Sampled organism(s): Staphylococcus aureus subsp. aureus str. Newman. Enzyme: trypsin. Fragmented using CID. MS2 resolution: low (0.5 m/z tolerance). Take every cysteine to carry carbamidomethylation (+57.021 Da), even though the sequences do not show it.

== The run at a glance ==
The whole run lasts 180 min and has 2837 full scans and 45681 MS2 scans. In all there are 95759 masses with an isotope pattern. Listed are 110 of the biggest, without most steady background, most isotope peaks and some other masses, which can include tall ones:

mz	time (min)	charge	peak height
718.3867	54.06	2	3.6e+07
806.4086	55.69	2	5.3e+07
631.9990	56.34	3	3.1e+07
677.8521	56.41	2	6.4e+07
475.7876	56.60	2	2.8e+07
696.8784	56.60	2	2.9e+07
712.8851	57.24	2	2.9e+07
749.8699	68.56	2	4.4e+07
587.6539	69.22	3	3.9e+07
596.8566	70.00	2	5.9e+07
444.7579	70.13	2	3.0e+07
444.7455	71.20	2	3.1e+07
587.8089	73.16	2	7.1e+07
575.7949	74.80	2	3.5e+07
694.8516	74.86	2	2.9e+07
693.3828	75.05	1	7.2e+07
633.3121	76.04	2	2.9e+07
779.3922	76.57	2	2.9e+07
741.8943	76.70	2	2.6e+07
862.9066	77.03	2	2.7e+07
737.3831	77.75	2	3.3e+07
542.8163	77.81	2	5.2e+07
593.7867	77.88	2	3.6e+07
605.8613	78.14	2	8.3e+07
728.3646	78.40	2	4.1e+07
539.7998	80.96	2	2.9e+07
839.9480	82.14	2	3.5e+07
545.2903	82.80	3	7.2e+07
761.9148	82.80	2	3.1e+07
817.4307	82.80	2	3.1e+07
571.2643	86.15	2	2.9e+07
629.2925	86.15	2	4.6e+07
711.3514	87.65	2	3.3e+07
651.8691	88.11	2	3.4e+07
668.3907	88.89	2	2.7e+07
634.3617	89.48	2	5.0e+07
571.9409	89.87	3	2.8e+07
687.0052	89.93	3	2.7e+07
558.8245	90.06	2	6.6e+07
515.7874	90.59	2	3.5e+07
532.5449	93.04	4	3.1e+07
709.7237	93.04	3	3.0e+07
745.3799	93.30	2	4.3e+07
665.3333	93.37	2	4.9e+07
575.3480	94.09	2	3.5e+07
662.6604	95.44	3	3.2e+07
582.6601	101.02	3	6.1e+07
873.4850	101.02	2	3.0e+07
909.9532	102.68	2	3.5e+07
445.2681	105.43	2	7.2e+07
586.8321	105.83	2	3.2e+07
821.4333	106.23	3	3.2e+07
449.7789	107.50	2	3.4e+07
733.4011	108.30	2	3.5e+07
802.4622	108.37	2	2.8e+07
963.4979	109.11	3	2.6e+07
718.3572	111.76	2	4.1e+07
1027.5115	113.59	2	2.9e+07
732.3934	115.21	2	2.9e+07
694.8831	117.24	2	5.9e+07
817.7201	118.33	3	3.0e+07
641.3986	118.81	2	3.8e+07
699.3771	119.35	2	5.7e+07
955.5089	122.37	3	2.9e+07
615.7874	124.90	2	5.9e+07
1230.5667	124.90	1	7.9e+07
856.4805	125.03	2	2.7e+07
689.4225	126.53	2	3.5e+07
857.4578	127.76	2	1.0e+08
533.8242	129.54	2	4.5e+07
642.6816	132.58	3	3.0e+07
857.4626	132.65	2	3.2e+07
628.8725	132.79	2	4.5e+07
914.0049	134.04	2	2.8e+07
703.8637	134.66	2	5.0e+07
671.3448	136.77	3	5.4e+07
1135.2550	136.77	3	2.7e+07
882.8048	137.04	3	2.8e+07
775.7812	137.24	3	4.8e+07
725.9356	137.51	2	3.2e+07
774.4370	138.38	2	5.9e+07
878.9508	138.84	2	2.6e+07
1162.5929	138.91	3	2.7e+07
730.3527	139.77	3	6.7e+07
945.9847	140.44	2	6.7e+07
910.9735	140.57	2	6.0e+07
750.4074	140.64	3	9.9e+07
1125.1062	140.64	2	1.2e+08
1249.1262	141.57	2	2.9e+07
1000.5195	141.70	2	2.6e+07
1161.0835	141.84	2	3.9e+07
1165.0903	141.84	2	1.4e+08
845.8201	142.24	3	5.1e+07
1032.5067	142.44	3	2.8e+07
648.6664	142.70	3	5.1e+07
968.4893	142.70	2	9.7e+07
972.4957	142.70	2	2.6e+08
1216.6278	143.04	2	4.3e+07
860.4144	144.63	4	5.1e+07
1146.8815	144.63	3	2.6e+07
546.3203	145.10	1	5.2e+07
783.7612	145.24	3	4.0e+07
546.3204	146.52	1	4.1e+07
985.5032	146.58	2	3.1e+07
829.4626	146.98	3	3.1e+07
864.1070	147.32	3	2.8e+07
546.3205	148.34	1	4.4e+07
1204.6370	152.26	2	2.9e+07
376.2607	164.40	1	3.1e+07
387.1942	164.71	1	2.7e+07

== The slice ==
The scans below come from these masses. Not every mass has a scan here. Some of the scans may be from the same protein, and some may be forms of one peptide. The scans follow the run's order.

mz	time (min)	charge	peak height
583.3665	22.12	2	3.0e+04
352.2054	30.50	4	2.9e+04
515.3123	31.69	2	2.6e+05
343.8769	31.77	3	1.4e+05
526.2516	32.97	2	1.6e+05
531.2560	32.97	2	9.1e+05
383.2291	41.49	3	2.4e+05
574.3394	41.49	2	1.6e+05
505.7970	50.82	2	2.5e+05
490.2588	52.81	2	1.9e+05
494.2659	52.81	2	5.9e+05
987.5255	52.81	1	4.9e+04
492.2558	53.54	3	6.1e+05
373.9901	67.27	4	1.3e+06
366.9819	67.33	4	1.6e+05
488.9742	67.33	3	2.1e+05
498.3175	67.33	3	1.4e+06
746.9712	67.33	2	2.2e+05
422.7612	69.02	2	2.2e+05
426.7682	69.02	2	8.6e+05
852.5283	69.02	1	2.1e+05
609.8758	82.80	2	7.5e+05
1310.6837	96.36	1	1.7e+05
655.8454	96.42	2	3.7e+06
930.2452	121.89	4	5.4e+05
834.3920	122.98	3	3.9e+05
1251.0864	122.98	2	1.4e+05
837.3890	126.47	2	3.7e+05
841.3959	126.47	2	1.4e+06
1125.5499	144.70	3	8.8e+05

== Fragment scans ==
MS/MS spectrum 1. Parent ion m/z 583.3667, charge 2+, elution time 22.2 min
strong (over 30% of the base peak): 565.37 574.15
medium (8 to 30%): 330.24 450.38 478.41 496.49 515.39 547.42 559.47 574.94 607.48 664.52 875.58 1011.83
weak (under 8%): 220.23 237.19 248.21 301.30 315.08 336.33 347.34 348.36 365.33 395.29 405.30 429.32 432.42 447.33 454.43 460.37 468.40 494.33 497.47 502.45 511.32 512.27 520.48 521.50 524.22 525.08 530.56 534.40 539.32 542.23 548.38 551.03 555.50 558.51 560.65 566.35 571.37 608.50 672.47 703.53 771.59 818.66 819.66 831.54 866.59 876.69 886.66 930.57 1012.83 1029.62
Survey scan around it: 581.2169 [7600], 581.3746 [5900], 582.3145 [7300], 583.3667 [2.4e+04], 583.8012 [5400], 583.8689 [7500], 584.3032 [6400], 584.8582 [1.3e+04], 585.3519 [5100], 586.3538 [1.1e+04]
Ion assignments: 348.36 -> y(3) +GK[Label:13C(6)15N(2)]K[Label:13C(6)15N(2)], 405.30 -> y(4) +G, 502.45 -> y(5) +P, 559.47 -> y(6) +G, 672.47 -> y(7) +I, 771.59 -> y(8) +V, 886.66 -> y(9) +D, 395.29 -> b(3) +IR[Label:13C(6)15N(4)]D, 494.33 -> b(4) +V, 607.48 -> b(5) +I, 664.52 -> b(6) +G, 818.66 -> b(8) +PG, 875.58 -> b(9) +G, 1011.83 -> b(10) +K[Label:13C(6)15N(2)], 330.24 -> y(3)-H2O, 574.15 -> precursor-H2O^2, 560.65 -> y(6) 13C, 608.50 -> b(5) 13C, 819.66 -> b(8) 13C, 876.69 -> b(9) 13C, 1012.83 -> b(10) 13C
Top candidate: IR[Label:13C(6)15N(4)]DVIGPGGK[Label:13C(6)15N(2)]K[Label:13C(6)15N(2)]
Reliability: 0.99
Could also be: none close
Source protein: Polyribonucleotide nucleotidyltransferase (pnp, A6QGH3)

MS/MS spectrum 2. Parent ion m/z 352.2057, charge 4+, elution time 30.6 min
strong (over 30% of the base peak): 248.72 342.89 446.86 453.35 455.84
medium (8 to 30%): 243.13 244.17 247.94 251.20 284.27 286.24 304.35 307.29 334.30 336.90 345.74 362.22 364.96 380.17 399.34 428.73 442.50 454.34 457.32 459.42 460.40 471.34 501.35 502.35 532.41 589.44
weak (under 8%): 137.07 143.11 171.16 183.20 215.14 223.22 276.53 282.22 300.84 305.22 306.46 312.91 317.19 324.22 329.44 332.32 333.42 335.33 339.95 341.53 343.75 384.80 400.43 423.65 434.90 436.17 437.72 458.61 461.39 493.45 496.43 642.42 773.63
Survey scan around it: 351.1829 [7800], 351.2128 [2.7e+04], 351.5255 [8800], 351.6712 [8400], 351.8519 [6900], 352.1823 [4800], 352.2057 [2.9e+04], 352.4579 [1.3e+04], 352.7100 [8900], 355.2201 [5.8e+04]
Ion assignments: 286.24 -> y(2) +TR[Label:13C(6)15N(4)], 399.34 -> y(3) +L, 496.43 -> y(4) +P, 248.72 -> y(4)^2, 428.73 -> y(7)^2 +SK[Label:13C(6)15N(2)]H, 457.32 -> y(8)^2 +G, 342.89 -> y(9)^3 +I, 251.20 -> b(2) +HI, 380.17 -> b(3) +E, 493.45 -> b(4) +I, 773.63 -> b(7) +GSK[Label:13C(6)15N(2)], 455.84 -> b(8)^2 +H, 304.35 -> b(8)^3, 362.22 -> b(3)-H2O, 446.86 -> b(8)-H2O^2, 223.22 -> a(2)
Top candidate: HIEIGSK[Label:13C(6)15N(2)]HPLTR[Label:13C(6)15N(4)]
Reliability: 0.99
Could also be: none close
Source protein: Phenylalanine--tRNA ligase alpha subunit (pheS, A6QG39)

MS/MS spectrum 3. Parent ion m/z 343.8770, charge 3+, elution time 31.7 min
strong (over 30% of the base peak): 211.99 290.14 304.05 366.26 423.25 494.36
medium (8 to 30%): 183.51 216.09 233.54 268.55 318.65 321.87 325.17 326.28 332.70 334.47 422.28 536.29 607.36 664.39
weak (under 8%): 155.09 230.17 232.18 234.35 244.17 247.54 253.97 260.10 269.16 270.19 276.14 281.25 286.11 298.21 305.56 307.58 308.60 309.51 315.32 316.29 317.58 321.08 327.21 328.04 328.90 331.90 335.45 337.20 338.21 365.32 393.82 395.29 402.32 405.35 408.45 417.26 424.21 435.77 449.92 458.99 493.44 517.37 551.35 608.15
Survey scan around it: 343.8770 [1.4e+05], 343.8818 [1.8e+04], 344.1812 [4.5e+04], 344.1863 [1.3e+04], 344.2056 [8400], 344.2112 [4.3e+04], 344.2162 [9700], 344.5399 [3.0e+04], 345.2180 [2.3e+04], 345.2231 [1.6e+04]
Compared with scan 1, this peptide measures about 136.11 Da lighter. Shared peaks include that scan's b(3), b(4), b(5) and b(6). Moved by the same mass: scan 1's y(4) to 269.16 (y(3) here), y(5) to 366.26 (y(4) here), y(6) to 423.25 (y(5) here), y(7) to 536.29 (y(6) here).
Ion assignments: 155.09 -> y(1) +K[Label:13C(6)15N(2)], 269.16 -> y(3) +GG, 366.26 -> y(4) +P, 183.51 -> y(4)^2, 423.25 -> y(5) +G, 536.29 -> y(6) +I, 268.55 -> y(6)^2, 318.65 -> y(7)^2 +V, 395.29 -> b(3) +IR[Label:13C(6)15N(4)]D, 494.36 -> b(4) +V, 607.36 -> b(5) +I, 304.05 -> b(5)^2, 664.39 -> b(6) +G, 332.70 -> b(6)^2, 211.99 -> y(2) or y(5)^2, 424.21 -> y(5) 13C
Top candidate: IR[Label:13C(6)15N(4)]DVIGPGGK[Label:13C(6)15N(2)]
Reliability: 0.99
Could also be: none close
Source protein: Polyribonucleotide nucleotidyltransferase (pnp, A6QGH3)

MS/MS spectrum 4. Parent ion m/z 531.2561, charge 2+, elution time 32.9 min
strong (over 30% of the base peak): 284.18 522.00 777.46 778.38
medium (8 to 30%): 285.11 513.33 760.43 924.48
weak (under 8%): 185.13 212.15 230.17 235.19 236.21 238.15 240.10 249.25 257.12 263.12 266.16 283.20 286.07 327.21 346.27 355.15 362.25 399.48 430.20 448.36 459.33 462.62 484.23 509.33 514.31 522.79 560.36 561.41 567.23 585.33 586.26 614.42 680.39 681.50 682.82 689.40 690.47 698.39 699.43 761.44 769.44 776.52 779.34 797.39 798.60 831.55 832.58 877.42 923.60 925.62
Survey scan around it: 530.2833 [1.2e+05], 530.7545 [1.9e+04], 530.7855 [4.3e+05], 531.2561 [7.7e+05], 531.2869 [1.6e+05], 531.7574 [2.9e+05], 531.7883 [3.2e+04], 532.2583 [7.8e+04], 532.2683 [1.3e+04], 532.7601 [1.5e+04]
Ion assignments: 284.18 -> y(2) +VR[Label:13C(6)15N(4)], 399.48 -> y(3) +D, 513.33 -> y(4) +N, 614.42 -> y(5) +T, 777.46 -> y(6) +Y, 924.48 -> y(7) +F, 448.36 -> b(3) +HFY, 778.38 -> b(6) +TND, 430.20 -> b(3)-H2O, 760.43 -> b(6)-H2O or y(6)-NH3, 522.00 -> precursor-H2O^2, 514.31 -> y(4) 13C, 779.34 -> b(6) 13C, 925.62 -> y(7) 13C
Top candidate: HFYTNDVR[Label:13C(6)15N(4)]
Reliability: 0.99
Could also be: none close
Source protein: Phenylalanine--tRNA ligase alpha subunit (pheS, A6QG39)

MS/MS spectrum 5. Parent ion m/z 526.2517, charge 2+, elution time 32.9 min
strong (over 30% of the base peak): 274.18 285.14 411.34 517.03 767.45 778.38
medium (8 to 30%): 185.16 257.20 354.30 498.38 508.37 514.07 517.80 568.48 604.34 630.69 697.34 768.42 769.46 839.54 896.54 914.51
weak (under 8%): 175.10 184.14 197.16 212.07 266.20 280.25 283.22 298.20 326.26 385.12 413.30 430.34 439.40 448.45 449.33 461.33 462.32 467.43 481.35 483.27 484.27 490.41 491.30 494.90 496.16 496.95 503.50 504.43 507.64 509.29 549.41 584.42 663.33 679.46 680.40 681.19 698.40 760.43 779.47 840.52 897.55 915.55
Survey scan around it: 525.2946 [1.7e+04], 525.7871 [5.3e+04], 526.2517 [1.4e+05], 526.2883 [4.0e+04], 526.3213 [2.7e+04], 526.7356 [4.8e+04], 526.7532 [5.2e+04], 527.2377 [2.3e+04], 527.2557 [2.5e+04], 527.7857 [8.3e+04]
Compared with scan 4, this peptide measures about 10.01 Da lighter. The peaks in common include that scan's b(6). Shifted by that mass: scan 4's y(2) to 274.18, y(5) to 604.34, y(6) to 767.45, y(7) to 914.51.
Ion assignments: 175.10 -> y(1) +R, 274.18 -> y(2) +V, 604.34 -> y(5) +TND, 767.45 -> y(6) +Y, 914.51 -> y(7) +F, 285.14 -> b(2) +HF, 549.41 -> b(4) +YT, 663.33 -> b(5) +N, 778.38 -> b(6) +D, 896.54 -> y(7)-H2O, 760.43 -> b(6)-H2O, 257.20 -> a(2) or y(2)-NH3, 517.03 -> precursor-H2O^2, 768.42 -> y(6) 13C, 779.47 -> b(6) 13C, 897.55 -> y(7)-H2O 13C, 915.55 -> y(7) 13C
Top candidate: HFYTNDVR
Reliability: 0.99
Could also be: none close
Source protein: Phenylalanine--tRNA ligase alpha subunit (pheS, A6QG39)

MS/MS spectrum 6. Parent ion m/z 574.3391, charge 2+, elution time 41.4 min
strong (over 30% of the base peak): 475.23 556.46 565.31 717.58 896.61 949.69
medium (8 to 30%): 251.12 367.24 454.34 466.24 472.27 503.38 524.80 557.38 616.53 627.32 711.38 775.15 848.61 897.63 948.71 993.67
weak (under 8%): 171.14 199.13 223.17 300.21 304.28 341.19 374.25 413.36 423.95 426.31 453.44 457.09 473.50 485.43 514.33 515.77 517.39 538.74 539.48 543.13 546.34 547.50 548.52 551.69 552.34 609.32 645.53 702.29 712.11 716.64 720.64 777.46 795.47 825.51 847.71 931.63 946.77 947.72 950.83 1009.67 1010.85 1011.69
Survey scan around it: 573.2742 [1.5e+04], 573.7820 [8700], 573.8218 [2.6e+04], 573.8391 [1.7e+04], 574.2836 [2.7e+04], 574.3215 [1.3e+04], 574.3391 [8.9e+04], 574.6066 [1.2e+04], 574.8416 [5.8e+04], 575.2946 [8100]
Ion assignments: 367.24 -> y(3) +PDK[Label:13C(6)15N(2)], 503.38 -> y(4) +K[Label:13C(6)15N(2)], 616.53 -> y(5) +I, 717.58 -> y(6) +T, 848.61 -> y(7) +M, 949.69 -> y(8) +T, 475.23 -> y(8)^2, 524.80 -> y(9)^2 +V, 300.21 -> b(3) +VVT, 645.53 -> b(6) +MTI, 993.67 -> b(9) +K[Label:13C(6)15N(2)]PD, 485.43 -> y(4)-H2O, 931.63 -> y(8)-H2O, 413.36 -> b(4)-H2O, 514.33 -> b(5)-H2O, 565.31 -> precursor-H2O^2, 950.83 -> y(8) 13C
Top candidate: VVTMTIK[Label:13C(6)15N(2)]PDK[Label:13C(6)15N(2)]
Reliability: 0.99
Could also be: none close
Source protein: Polyribonucleotide nucleotidyltransferase (pnp, A6QGH3)

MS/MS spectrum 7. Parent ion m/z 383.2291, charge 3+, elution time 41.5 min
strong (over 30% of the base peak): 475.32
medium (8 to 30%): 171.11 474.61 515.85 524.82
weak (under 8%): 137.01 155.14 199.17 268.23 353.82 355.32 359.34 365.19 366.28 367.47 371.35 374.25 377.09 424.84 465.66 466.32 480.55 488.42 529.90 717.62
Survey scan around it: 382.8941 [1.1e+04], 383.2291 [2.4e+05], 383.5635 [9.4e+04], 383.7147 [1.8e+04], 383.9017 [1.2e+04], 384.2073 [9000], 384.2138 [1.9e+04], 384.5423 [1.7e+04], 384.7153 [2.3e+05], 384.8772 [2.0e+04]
Ion assignments: 475.32 -> y(8)^2, 524.82 -> y(9)^2 +V, 199.17 -> b(2) +VV, 466.32 -> y(8)-H2O^2, 515.85 -> y(9)-H2O^2, 171.11 -> a(2)
Top candidate: VVTMTIK[Label:13C(6)15N(2)]PDK[Label:13C(6)15N(2)]
Reliability: 0.99
Could also be: none close
Source protein: Polyribonucleotide nucleotidyltransferase (pnp, A6QGH3)

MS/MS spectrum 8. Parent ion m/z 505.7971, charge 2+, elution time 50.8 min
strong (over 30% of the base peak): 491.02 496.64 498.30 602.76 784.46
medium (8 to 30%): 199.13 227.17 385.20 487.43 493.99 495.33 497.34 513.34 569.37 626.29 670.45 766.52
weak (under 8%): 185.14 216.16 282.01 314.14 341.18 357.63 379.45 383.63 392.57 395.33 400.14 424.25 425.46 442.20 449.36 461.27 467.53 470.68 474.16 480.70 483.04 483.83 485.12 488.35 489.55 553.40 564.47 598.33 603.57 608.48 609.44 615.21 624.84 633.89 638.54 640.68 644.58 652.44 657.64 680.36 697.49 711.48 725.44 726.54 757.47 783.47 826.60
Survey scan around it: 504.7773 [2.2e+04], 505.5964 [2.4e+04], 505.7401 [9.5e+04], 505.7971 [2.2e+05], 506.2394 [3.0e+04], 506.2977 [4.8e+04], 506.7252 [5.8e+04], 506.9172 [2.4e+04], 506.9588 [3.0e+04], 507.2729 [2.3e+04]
Ion assignments: 185.14 -> y(1) +R[Label:13C(6)15N(4)], 314.14 -> y(2) +E, 385.20 -> y(3) +A, 498.30 -> y(4) +I, 569.37 -> y(5) +A, 670.45 -> y(6) +T, 784.46 -> y(7) +N, 227.17 -> b(2) +LI, 341.18 -> b(3) +N, 442.20 -> b(4) +T, 513.34 -> b(5) +A, 626.29 -> b(6) +I, 697.49 -> b(7) +A, 826.60 -> b(8) +E, 652.44 -> y(6)-H2O, 766.52 -> y(7)-H2O, 424.25 -> b(4)-H2O, 495.33 -> b(5)-H2O, 608.48 -> b(6)-H2O, 680.36 -> b(7)-NH3, 199.13 -> a(2), 496.64 -> precursor-H2O^2
Top candidate: LINTAIAER[Label:13C(6)15N(4)]
Reliability: 0.99
Could also be: none close
Source protein: Alpha-keto-acid decarboxylase (ipdC, A0A0H3KDI8)

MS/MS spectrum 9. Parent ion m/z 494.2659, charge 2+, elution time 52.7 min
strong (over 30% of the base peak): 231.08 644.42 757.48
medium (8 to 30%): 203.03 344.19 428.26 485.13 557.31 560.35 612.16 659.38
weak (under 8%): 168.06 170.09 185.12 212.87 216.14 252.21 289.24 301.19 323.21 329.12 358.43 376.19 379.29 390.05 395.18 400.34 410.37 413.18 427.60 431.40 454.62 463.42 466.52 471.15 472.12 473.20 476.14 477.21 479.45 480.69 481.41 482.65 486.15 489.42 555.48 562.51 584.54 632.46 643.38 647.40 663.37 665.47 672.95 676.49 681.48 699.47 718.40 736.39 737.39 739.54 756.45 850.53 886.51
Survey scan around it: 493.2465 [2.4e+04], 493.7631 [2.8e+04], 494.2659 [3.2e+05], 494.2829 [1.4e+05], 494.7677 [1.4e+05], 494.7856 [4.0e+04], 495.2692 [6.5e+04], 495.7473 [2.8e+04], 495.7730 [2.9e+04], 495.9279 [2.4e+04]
Ion assignments: 252.21 -> y(2) +PK[Label:13C(6)15N(2)], 323.21 -> y(3) +A, 557.31 -> y(5) +AY, 644.42 -> y(6) +S, 757.48 -> y(7) +L, 231.08 -> b(2) +TE, 344.19 -> b(3) +L, 736.39 -> b(7), 718.40 -> b(7)-H2O, 203.03 -> a(2), 485.13 -> precursor-H2O^2, 737.39 -> b(7) 13C
Top candidate: TELSAYAPK[Label:13C(6)15N(2)]
Reliability: 0.99
Could also be: none close
Source protein: Polyribonucleotide nucleotidyltransferase (pnp, A6QGH3)

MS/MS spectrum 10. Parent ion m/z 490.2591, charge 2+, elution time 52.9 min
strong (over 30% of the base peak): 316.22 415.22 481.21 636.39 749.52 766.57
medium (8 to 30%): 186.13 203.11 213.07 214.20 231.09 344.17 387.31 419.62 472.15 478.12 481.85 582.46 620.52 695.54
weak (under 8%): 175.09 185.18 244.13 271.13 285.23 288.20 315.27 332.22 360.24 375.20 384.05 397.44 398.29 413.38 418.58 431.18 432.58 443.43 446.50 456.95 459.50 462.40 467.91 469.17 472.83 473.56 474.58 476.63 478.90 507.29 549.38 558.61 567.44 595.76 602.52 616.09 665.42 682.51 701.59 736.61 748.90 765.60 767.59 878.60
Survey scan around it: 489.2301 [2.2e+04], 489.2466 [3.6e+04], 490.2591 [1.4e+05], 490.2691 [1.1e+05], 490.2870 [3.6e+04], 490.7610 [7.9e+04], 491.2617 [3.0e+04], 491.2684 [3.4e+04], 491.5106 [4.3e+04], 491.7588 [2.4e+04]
Relative to scan 9, this peptide measures about 8.01 Da lighter. Recurring here: that scan's b(2) and b(3). Moved by the same mass: scan 9's y(2) to 244.13, y(3) to 315.27, y(5) to 549.38, y(6) to 636.39, y(7) to 749.52.
Ion assignments: 244.13 -> y(2) +PK, 315.27 -> y(3) +A, 549.38 -> y(5) +AY, 636.39 -> y(6) +S, 749.52 -> y(7) +L, 231.09 -> b(2) +TE, 344.17 -> b(3) +L, 431.18 -> b(4) +S, 665.42 -> b(6) +AY, 213.07 -> b(2)-H2O, 203.11 -> a(2), 316.22 -> a(3), 481.21 -> precursor-H2O^2
Top candidate: TELSAYAPK
Reliability: 0.99
Could also be: none close
Source protein: Polyribonucleotide nucleotidyltransferase (pnp, A6QGH3)

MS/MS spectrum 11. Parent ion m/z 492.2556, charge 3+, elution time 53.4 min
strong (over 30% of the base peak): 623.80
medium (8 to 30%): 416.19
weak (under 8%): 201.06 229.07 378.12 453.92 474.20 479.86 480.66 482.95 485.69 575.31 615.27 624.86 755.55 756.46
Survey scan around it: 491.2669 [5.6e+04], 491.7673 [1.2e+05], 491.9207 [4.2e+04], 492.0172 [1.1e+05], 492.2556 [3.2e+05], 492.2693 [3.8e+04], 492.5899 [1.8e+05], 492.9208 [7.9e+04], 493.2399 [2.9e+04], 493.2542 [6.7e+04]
Ion assignments: 575.31 -> y(10)^2, 623.80 -> y(11)^2 +P, 416.19 -> y(11)^3, 229.07 -> b(2) +DL, 201.06 -> a(2)
Top candidate: DLPNEDK[Label:13C(6)15N(2)]PAFGQK[Label:13C(6)15N(2)]
Reliability: 0.75
Could also be: none close
Source protein: Phenylalanine--tRNA ligase alpha subunit (pheS, A6QG39), if the peptide is right

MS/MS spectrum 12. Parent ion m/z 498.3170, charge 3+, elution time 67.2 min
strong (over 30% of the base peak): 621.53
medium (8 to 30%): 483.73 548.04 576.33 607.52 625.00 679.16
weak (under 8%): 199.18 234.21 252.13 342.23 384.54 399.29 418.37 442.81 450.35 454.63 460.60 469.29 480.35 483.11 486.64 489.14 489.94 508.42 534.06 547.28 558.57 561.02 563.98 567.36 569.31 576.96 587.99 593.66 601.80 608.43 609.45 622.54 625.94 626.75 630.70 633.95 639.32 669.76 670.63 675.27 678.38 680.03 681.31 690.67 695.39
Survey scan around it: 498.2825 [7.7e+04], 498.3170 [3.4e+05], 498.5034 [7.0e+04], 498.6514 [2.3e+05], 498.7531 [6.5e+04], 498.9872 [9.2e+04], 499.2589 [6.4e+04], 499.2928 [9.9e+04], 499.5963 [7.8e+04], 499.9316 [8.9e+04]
Ion assignments: 252.13 -> y(2) +PK[Label:13C(6)15N(2)], 609.45 -> y(5) +PLF, 576.33 -> y(9)^2, 633.95 -> y(10)^2 +D, 690.67 -> y(11)^2 +I, 508.42 -> b(4), 442.81 -> b(7)^2 +PIR[Label:13C(6)15N(4)], 548.04 -> b(9)^2 +PL, 621.53 -> b(10)^2 +F, 234.21 -> y(2)-H2O, 625.00 -> y(10)-H2O^2
Top candidate: LIDR[Label:13C(6)15N(4)]PIR[Label:13C(6)15N(4)]PLFPK[Label:13C(6)15N(2)]
Reliability: 0.99
Could also be: none close
Source protein: Polyribonucleotide nucleotidyltransferase (pnp, A6QGH3)

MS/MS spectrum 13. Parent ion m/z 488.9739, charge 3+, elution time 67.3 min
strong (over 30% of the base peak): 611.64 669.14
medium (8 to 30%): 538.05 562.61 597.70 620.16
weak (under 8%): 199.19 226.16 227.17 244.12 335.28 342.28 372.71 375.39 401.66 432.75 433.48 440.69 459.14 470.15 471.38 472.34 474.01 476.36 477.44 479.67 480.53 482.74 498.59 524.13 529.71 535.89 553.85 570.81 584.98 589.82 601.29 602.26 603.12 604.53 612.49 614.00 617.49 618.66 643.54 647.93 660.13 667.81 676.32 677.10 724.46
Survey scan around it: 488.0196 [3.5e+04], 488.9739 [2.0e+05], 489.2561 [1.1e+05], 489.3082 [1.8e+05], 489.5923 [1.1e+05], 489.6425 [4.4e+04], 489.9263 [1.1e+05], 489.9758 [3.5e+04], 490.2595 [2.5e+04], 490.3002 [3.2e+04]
Against scan 12, this peptide measures about 28.03 Da lighter. Shifted by that mass, divided by the ion's charge: scan 12's y(9)^2 to 562.61, y(10)^2 to 620.16, y(11)^2 to 676.32.
Ion assignments: 244.12 -> y(2) +PK, 601.29 -> y(5) +PLF, 562.61 -> y(9)^2, 620.16 -> y(10)^2 +D, 676.32 -> y(11)^2 +I, 432.75 -> b(7)^2, 538.05 -> b(9)^2 +PL, 611.64 -> b(10)^2 +F, 660.13 -> b(11)^2 +P, 226.16 -> y(2)-H2O, 199.19 -> a(2)
Top candidate: LIDRPIRPLFPK
Reliability: 0.99
Could also be: none close
Source protein: Polyribonucleotide nucleotidyltransferase (pnp, A6QGH3)

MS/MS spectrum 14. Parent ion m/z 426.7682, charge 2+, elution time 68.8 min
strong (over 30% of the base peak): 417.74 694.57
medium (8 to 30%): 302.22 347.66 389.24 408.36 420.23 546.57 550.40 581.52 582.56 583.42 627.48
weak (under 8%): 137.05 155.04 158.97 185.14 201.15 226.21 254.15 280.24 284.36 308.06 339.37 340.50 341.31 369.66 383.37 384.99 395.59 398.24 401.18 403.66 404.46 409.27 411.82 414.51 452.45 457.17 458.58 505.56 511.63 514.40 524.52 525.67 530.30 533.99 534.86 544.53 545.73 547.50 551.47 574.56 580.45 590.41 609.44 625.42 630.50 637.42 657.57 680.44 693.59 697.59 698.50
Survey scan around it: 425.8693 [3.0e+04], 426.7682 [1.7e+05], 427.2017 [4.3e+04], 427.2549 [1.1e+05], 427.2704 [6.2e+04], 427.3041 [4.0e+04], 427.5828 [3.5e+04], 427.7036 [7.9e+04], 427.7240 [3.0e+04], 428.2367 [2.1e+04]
Ion assignments: 226.21 -> y(2) +AK[Label:13C(6)15N(2)], 339.37 -> y(3) +L, 452.45 -> y(4) +L, 581.52 -> y(5) +E, 694.57 -> y(6) +L, 514.40 -> b(5), 627.48 -> b(6) +L, 698.50 -> b(7) +A, 254.15 -> b(3)-H2O, 383.37 -> b(4)-H2O, 609.44 -> b(6)-H2O, 680.44 -> b(7)-H2O, 417.74 -> precursor-H2O^2, 582.56 -> y(5) 13C
Top candidate: GTLELLAK[Label:13C(6)15N(2)]
Reliability: 0.99
Could also be: none close
Source protein: Phenylalanine--tRNA ligase alpha subunit (pheS, A6QG39)

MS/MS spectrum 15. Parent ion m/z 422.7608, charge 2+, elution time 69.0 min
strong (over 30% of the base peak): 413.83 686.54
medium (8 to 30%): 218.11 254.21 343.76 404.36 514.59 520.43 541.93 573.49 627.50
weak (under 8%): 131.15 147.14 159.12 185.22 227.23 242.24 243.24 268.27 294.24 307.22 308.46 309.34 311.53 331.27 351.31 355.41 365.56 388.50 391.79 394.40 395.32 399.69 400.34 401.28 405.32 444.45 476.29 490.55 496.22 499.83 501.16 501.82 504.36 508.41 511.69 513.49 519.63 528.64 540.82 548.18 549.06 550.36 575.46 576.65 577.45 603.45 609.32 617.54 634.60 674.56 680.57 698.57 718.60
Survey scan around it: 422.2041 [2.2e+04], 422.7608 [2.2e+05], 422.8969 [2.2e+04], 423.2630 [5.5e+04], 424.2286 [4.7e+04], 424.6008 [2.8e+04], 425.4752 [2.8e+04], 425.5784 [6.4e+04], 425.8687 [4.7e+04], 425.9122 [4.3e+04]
Compared with scan 14, this peptide measures about 8.01 Da lighter. Recurring here: scan 14's b(5), b(6) and b(7). Moved by the same mass: scan 14's y(2) to 218.11, y(3) to 331.27, y(4) to 444.45, y(5) to 573.49, y(6) to 686.54.
Ion assignments: 218.11 -> y(2) +AK, 331.27 -> y(3) +L, 444.45 -> y(4) +L, 573.49 -> y(5) +E, 686.54 -> y(6) +L, 343.76 -> y(6)^2, 394.40 -> y(7)^2 +T, 159.12 -> b(2) +GT, 401.28 -> b(4) +LE, 514.59 -> b(5) +L, 627.50 -> b(6) +L, 698.57 -> b(7) +A, 254.21 -> b(3)-H2O, 680.57 -> b(7)-H2O, 413.83 -> precursor-H2O^2
Top candidate: GTLELLAK
Reliability: 0.99
Could also be: none close
Source protein: Phenylalanine--tRNA ligase alpha subunit (pheS, A6QG39)

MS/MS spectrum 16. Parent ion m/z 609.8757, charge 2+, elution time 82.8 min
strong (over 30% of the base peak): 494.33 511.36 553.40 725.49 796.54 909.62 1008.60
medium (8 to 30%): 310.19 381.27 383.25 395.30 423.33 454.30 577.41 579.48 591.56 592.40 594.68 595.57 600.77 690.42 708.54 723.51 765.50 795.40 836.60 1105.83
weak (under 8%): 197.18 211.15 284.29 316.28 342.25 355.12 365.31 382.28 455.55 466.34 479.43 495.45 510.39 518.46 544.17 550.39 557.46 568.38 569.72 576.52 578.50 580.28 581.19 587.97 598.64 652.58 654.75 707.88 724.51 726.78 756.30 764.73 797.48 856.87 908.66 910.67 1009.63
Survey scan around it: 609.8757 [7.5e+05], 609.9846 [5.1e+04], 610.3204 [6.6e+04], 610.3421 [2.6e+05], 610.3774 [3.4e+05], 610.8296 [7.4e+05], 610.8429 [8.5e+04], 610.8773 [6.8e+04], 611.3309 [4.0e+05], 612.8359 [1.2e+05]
Ion assignments: 383.25 -> y(3) +PTR[Label:13C(6)15N(4)], 454.30 -> y(4) +A, 511.36 -> y(5) +G, 725.49 -> y(7) +IT, 796.54 -> y(8) +A, 909.62 -> y(9) +I, 1008.60 -> y(10) +V, 1105.83 -> y(11) +P, 553.40 -> y(11)^2, 211.15 -> b(2) +IP, 310.19 -> b(3) +V, 423.33 -> b(4) +I, 494.33 -> b(5) +A, 708.54 -> b(7) +IT, 765.50 -> b(8) +G, 836.60 -> b(9) +A, 365.31 -> y(3)-H2O, 690.42 -> b(7)-H2O, 395.30 -> a(4), 466.34 -> a(5), 579.48 -> a(6), 600.77 -> precursor-H2O^2, 495.45 -> b(5) 13C, 797.48 -> y(8) 13C, 910.67 -> y(9) 13C, 1009.63 -> y(10) 13C
Top candidate: IPVIAITGAPTR[Label:13C(6)15N(4)]
Reliability: 0.95
Could also be: none close
Source protein: Alpha-keto-acid decarboxylase (ipdC, A0A0H3KDI8)

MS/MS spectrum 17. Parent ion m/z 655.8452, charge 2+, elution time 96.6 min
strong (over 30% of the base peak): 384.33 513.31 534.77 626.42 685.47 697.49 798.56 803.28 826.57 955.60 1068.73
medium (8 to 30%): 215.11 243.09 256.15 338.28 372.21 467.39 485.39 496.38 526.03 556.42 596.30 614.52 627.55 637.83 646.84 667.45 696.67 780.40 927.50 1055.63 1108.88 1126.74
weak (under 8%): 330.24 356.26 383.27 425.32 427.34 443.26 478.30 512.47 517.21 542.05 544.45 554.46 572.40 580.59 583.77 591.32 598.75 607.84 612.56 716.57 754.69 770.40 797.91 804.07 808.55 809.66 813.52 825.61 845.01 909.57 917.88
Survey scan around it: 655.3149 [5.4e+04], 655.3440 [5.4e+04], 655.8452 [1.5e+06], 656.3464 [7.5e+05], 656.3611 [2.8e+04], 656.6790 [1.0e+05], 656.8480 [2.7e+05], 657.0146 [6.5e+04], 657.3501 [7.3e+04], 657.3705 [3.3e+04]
Ion assignments: 256.15 -> y(2) +AR[Label:13C(6)15N(4)], 384.33 -> y(3) +Q, 513.31 -> y(4) +E, 626.42 -> y(5) +L, 697.49 -> y(6) +A, 826.57 -> y(7) +E, 955.60 -> y(8) +E, 478.30 -> y(8)^2, 1068.73 -> y(9) +I, 534.77 -> y(9)^2, 243.09 -> b(2) +EI, 356.26 -> b(3) +I, 485.39 -> b(4) +E, 614.52 -> b(5) +E, 685.47 -> b(6) +A, 798.56 -> b(7) +L, 927.50 -> b(8) +E, 1055.63 -> b(9) +Q, 1126.74 -> b(10) +A, 496.38 -> y(4)-NH3, 808.55 -> y(7)-H2O, 526.03 -> y(9)-H2O^2, 338.28 -> b(3)-H2O, 467.39 -> b(4)-H2O, 596.30 -> b(5)-H2O, 667.45 -> b(6)-H2O, 909.57 -> b(8)-H2O, 215.11 -> a(2), 646.84 -> precursor-H2O^2, 627.55 -> y(5) 13C
Top candidate: EIIEEALEQAR[Label:13C(6)15N(4)]
Reliability: 0.99
Could also be: none close
Source protein: Polyribonucleotide nucleotidyltransferase (pnp, A6QGH3)

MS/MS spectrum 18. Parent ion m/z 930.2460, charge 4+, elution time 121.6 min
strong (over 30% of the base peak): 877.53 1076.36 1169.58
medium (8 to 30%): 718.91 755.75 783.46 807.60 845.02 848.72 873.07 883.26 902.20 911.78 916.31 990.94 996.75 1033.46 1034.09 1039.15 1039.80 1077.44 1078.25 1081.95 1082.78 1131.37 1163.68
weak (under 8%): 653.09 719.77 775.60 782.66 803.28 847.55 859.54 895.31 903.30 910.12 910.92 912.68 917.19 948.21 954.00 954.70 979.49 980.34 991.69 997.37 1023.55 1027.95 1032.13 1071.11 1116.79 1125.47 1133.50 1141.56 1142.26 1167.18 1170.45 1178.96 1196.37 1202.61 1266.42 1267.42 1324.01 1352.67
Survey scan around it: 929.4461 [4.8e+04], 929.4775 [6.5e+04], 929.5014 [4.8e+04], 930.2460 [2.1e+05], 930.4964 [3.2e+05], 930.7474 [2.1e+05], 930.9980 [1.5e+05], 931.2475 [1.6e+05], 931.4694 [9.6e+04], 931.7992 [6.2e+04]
Ion assignments: 911.78 -> y(15)^2, 979.49 -> y(16)^2 +K[Label:13C(6)15N(2)], 1141.56 -> y(19)^2 +QPV, 845.02 -> y(21)^3 +HI, 883.26 -> y(22)^3 +D, 916.31 -> y(23)^3 +V, 996.75 -> y(25)^3 +QI, 1081.95 -> y(27)^3 +QQ, 859.54 -> b(7), 1169.58 -> y(29)^3 or b(10)-NH3
Top candidate: LVDFQQQIVDHIQPVK[Label:13C(6)15N(2)]QEFIPAER[Label:13C(6)15N(4)]DEALVER[Label:13C(6)15N(4)]
Reliability: 0.70
Could also be: LVDFQQQIVDHIQPVKQEFIPVERDEALVER, probability 0.25
Source protein: Polyribonucleotide nucleotidyltransferase (pnp, A6QGH3), if the peptide is right

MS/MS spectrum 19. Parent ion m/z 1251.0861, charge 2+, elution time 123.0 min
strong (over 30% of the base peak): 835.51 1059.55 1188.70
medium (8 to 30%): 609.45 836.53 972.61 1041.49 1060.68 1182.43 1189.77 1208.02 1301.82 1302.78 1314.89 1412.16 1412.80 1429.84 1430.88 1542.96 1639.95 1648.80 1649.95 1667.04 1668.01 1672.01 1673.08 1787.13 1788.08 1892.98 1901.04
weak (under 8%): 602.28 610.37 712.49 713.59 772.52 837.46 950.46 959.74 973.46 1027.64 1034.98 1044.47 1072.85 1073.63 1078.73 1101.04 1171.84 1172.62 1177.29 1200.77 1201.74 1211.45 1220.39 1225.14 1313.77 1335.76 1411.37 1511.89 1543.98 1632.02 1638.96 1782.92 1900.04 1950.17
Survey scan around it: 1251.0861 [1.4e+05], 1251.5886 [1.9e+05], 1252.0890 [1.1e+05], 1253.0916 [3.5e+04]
Ion assignments: 609.45 -> y(5), 835.51 -> y(7) +PE, 972.61 -> y(8) +H, 1059.55 -> y(9) +S, 1188.70 -> y(10) +E, 1301.82 -> y(11) +L, 1429.84 -> y(12) +Q, 1542.96 -> y(13) +L, 1672.01 -> y(14) +E, 1787.13 -> y(15) +D, 1900.04 -> y(16) +I, 1208.02 -> y(20)^2, 602.28 -> b(5), 959.74 -> b(8) +IDE, 1200.77 -> b(10) +LQ, 1313.77 -> b(11) +L, 1667.04 -> b(14) +ESH, 1892.98 -> b(16) +PE, 1950.17 -> b(17) +G, 1412.80 -> y(12)-NH3, 1511.89 -> b(13)-H2O, 1638.96 -> a(14), 610.37 -> y(5) 13C, 836.53 -> y(7) 13C, 973.46 -> y(8) 13C, 1060.68 -> y(9) 13C, 1189.77 -> y(10) 13C, 1201.74 -> b(10) 13C, 1302.78 -> y(11) 13C, 1430.88 -> y(12) 13C, 1543.98 -> y(13) 13C, 1668.01 -> b(14) 13C, 1673.08 -> y(14) 13C, 1788.08 -> y(15) 13C, 1901.04 -> y(16) 13C
Top candidate: SAEQWIDELQLESHPEGGFYR[Label:13C(6)15N(4)]
Reliability: 0.99
Could also be: none close
Source protein: DUF985 domain-containing protein (NWMN_0639, A0A0H3KBE4)

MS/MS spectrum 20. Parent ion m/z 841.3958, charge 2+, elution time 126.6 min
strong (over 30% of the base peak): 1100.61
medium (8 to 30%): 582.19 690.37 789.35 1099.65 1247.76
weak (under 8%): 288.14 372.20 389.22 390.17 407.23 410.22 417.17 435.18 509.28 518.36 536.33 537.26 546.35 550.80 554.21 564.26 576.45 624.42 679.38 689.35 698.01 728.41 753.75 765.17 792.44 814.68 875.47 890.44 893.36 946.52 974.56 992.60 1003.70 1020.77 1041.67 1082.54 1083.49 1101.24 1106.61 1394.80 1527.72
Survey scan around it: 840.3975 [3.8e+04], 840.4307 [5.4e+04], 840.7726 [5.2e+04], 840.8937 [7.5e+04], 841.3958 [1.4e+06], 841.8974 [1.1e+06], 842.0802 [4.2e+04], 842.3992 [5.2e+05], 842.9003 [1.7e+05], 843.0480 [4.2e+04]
Ion assignments: 690.37 -> y(5), 789.35 -> y(6) +V, 890.44 -> y(7) +T, 1003.70 -> y(8) +L, 1100.61 -> y(9) +P, 550.80 -> y(9)^2, 1247.76 -> y(10) +F, 624.42 -> y(10)^2, 435.18 -> b(4), 582.19 -> b(5) +F, 792.44 -> b(7) +PL, 893.36 -> b(8) +T, 992.60 -> b(9) +V, 1106.61 -> b(10) +N, 1527.72 -> b(13) +YEE, 1082.54 -> y(9)-H2O, 564.26 -> b(5)-H2O, 974.56 -> b(9)-H2O, 407.23 -> a(4), 554.21 -> a(5)
Top candidate: DGDFFPLTVNYEEK[Label:13C(6)15N(2)]
Reliability: 0.99
Could also be: none close
Source protein: Polyribonucleotide nucleotidyltransferase (pnp, A6QGH3)

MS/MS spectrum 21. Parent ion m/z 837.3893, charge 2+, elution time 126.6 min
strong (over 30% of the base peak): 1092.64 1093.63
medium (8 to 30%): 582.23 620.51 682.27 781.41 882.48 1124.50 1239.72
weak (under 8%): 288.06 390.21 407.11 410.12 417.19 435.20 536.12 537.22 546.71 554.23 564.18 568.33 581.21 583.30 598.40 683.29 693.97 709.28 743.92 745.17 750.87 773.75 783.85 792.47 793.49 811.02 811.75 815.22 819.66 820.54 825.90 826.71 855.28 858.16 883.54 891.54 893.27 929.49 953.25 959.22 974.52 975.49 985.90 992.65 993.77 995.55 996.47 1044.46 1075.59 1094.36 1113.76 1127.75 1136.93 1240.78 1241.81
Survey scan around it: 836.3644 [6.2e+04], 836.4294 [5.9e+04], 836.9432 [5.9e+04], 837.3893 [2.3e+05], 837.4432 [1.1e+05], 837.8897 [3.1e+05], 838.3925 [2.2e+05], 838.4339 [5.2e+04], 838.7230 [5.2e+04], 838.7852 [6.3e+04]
Against scan 20, the neutral mass is about 8.01 Da lighter. The peaks in common include that scan's b(4), b(5), b(7) and b(9). Moved by the same mass: that scan's y(5) to 682.27, y(6) to 781.41, y(7) to 882.48, y(8) to 995.55, y(9) to 1092.64.
Ion assignments: 568.33 -> y(4), 682.27 -> y(5) +N, 781.41 -> y(6) +V, 882.48 -> y(7) +T, 995.55 -> y(8) +L, 1092.64 -> y(9) +P, 1239.72 -> y(10) +F, 620.51 -> y(10)^2, 693.97 -> y(11)^2 +F, 288.06 -> b(3) +DGD, 435.20 -> b(4) +F, 582.23 -> b(5) +F, 792.47 -> b(7) +PL, 992.65 -> b(9) +TV, 1075.59 -> y(9)-NH3, 417.19 -> b(4)-H2O, 564.18 -> b(5)-H2O, 974.52 -> b(9)-H2O, 407.11 -> a(4), 554.23 -> a(5), 583.30 -> b(5) 13C, 683.29 -> y(5) 13C, 793.49 -> b(7) 13C, 883.54 -> y(7) 13C, 975.49 -> b(9)-H2O 13C, 993.77 -> b(9) 13C, 1093.63 -> y(9) 13C, 1240.78 -> y(10) 13C
Top candidate: DGDFFPLTVNYEEK
Reliability: 0.99
Could also be: none close
Source protein: Polyribonucleotide nucleotidyltransferase (pnp, A6QGH3)

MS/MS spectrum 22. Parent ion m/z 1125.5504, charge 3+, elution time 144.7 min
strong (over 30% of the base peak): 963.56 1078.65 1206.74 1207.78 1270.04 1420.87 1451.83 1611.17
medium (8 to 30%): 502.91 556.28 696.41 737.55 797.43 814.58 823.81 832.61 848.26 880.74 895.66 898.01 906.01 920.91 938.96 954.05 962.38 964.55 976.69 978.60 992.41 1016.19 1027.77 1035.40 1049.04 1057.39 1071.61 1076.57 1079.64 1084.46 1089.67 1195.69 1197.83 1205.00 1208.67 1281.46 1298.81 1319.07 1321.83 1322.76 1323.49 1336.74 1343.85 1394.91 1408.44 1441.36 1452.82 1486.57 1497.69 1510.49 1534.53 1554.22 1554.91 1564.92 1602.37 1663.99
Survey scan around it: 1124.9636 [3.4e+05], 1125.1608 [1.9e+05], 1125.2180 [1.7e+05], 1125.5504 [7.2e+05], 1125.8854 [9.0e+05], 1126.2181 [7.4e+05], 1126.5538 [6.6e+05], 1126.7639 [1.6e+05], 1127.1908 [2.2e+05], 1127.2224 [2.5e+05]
Ion assignments: 737.55 -> y(6), 963.56 -> y(8) +PE, 1078.65 -> y(9) +D, 1207.78 -> y(10) +E, 1336.74 -> y(11) +E, 1451.83 -> y(12) +D, 1564.92 -> y(13) +I, 1027.77 -> y(17)^2, 1281.46 -> y(21)^2, 1394.91 -> y(23)^2 +NL, 814.58 -> b(7), 1321.83 -> b(11), 1420.87 -> b(12) +V, 1663.99 -> b(14) +NE, 832.61 -> b(14)^2, 906.01 -> b(15)^2 +F, 1206.74 -> b(20)^2, 1441.36 -> b(24)^2, 1497.69 -> b(25)^2 +L, 1554.22 -> b(26)^2 +L, 1611.17 -> b(27)^2 +I, 797.43 -> b(7)-NH3, 1197.83 -> b(20)-H2O^2, 1084.46 -> y(18)^2 or b(18)^2, 964.55 -> y(8) 13C, 1322.76 -> b(11) 13C, 1452.82 -> y(12) 13C
Top candidate: DENLDNLK[Label:13C(6)15N(2)]EEIVNEFIDEEDPENELLIK[Label:13C(6)15N(2)]
Reliability: 0.99
Could also be: none close
Source protein: Polyribonucleotide nucleotidyltransferase (pnp, A6QGH3)

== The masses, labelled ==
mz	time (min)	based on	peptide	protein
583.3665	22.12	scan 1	IR[Label:13C(6)15N(4)]DVIGPGGK[Label:13C(6)15N(2)]K[Label:13C(6)15N(2)]	pnp
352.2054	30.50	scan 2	HIEIGSK[Label:13C(6)15N(2)]HPLTR[Label:13C(6)15N(4)]	pheS
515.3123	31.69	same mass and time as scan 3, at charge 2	IR[Label:13C(6)15N(4)]DVIGPGGK[Label:13C(6)15N(2)]	pnp
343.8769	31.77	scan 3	IR[Label:13C(6)15N(4)]DVIGPGGK[Label:13C(6)15N(2)]	pnp
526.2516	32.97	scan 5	HFYTNDVR	pheS
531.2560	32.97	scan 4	HFYTNDVR[Label:13C(6)15N(4)]	pheS
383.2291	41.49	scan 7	VVTMTIK[Label:13C(6)15N(2)]PDK[Label:13C(6)15N(2)]	pnp
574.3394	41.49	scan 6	VVTMTIK[Label:13C(6)15N(2)]PDK[Label:13C(6)15N(2)]	pnp
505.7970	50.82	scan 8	LINTAIAER[Label:13C(6)15N(4)]	ipdC
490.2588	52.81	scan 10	TELSAYAPK	pnp
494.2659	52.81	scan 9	TELSAYAPK[Label:13C(6)15N(2)]	pnp
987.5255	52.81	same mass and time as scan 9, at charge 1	TELSAYAPK[Label:13C(6)15N(2)]	pnp
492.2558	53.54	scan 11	DLPNEDK[Label:13C(6)15N(2)]PAFGQK[Label:13C(6)15N(2)] (uncertain)	pheS, if the peptide is right
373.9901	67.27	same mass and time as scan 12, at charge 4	LIDR[Label:13C(6)15N(4)]PIR[Label:13C(6)15N(4)]PLFPK[Label:13C(6)15N(2)]	pnp
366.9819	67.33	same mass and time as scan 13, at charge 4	LIDRPIRPLFPK	pnp
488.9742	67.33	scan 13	LIDRPIRPLFPK	pnp
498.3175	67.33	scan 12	LIDR[Label:13C(6)15N(4)]PIR[Label:13C(6)15N(4)]PLFPK[Label:13C(6)15N(2)]	pnp
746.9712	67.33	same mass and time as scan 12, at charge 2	LIDR[Label:13C(6)15N(4)]PIR[Label:13C(6)15N(4)]PLFPK[Label:13C(6)15N(2)]	pnp
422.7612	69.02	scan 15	GTLELLAK	pheS
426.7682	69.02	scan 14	GTLELLAK[Label:13C(6)15N(2)]	pheS
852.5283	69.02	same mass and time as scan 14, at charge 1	GTLELLAK[Label:13C(6)15N(2)]	pheS
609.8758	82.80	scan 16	IPVIAITGAPTR[Label:13C(6)15N(4)]	ipdC
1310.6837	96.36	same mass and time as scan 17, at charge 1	EIIEEALEQAR[Label:13C(6)15N(4)]	pnp
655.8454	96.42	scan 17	EIIEEALEQAR[Label:13C(6)15N(4)]	pnp
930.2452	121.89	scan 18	LVDFQQQIVDHIQPVK[Label:13C(6)15N(2)]QEFIPAER[Label:13C(6)15N(4)]DEALVER[Label:13C(6)15N(4)] (uncertain)	pnp, if the peptide is right
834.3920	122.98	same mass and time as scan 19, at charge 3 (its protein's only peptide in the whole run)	SAEQWIDELQLESHPEGGFYR[Label:13C(6)15N(4)]	DUF985 domain-containing protein (A0A0H3KBE4) (rests on one peptide)
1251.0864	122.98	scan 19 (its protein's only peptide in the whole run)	SAEQWIDELQLESHPEGGFYR[Label:13C(6)15N(4)]	DUF985 domain-containing protein (A0A0H3KBE4) (rests on one peptide)
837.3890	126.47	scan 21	DGDFFPLTVNYEEK	pnp
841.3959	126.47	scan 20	DGDFFPLTVNYEEK[Label:13C(6)15N(2)]	pnp
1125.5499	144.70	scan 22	DENLDNLK[Label:13C(6)15N(2)]EEIVNEFIDEEDPENELLIK[Label:13C(6)15N(2)]	pnp

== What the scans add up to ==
- Scans 1, 3, 6, 7, 9, 10, 12, 13, 17, 20, 21 and 22: 8 peptides of Polyribonucleotide nucleotidyltransferase (pnp, A6QGH3). These scans cover residues 53-66, 94-105, 268-295, 521-531 and 550-579 of its 698 residues. Scan 18 may belong here too.
- Scans 2, 4, 5, 14 and 15: 3 peptides of Phenylalanine--tRNA ligase alpha subunit (pheS, A6QG39). These scans cover residues 103-114, 231-238 and 331-338 of its 352 residues. Scan 11 may belong here too.
- Scans 8 and 16: 2 peptides of Alpha-keto-acid decarboxylase (ipdC, A0A0H3KDI8). These scans cover residues 92-103 and 150-158 of its 546 residues.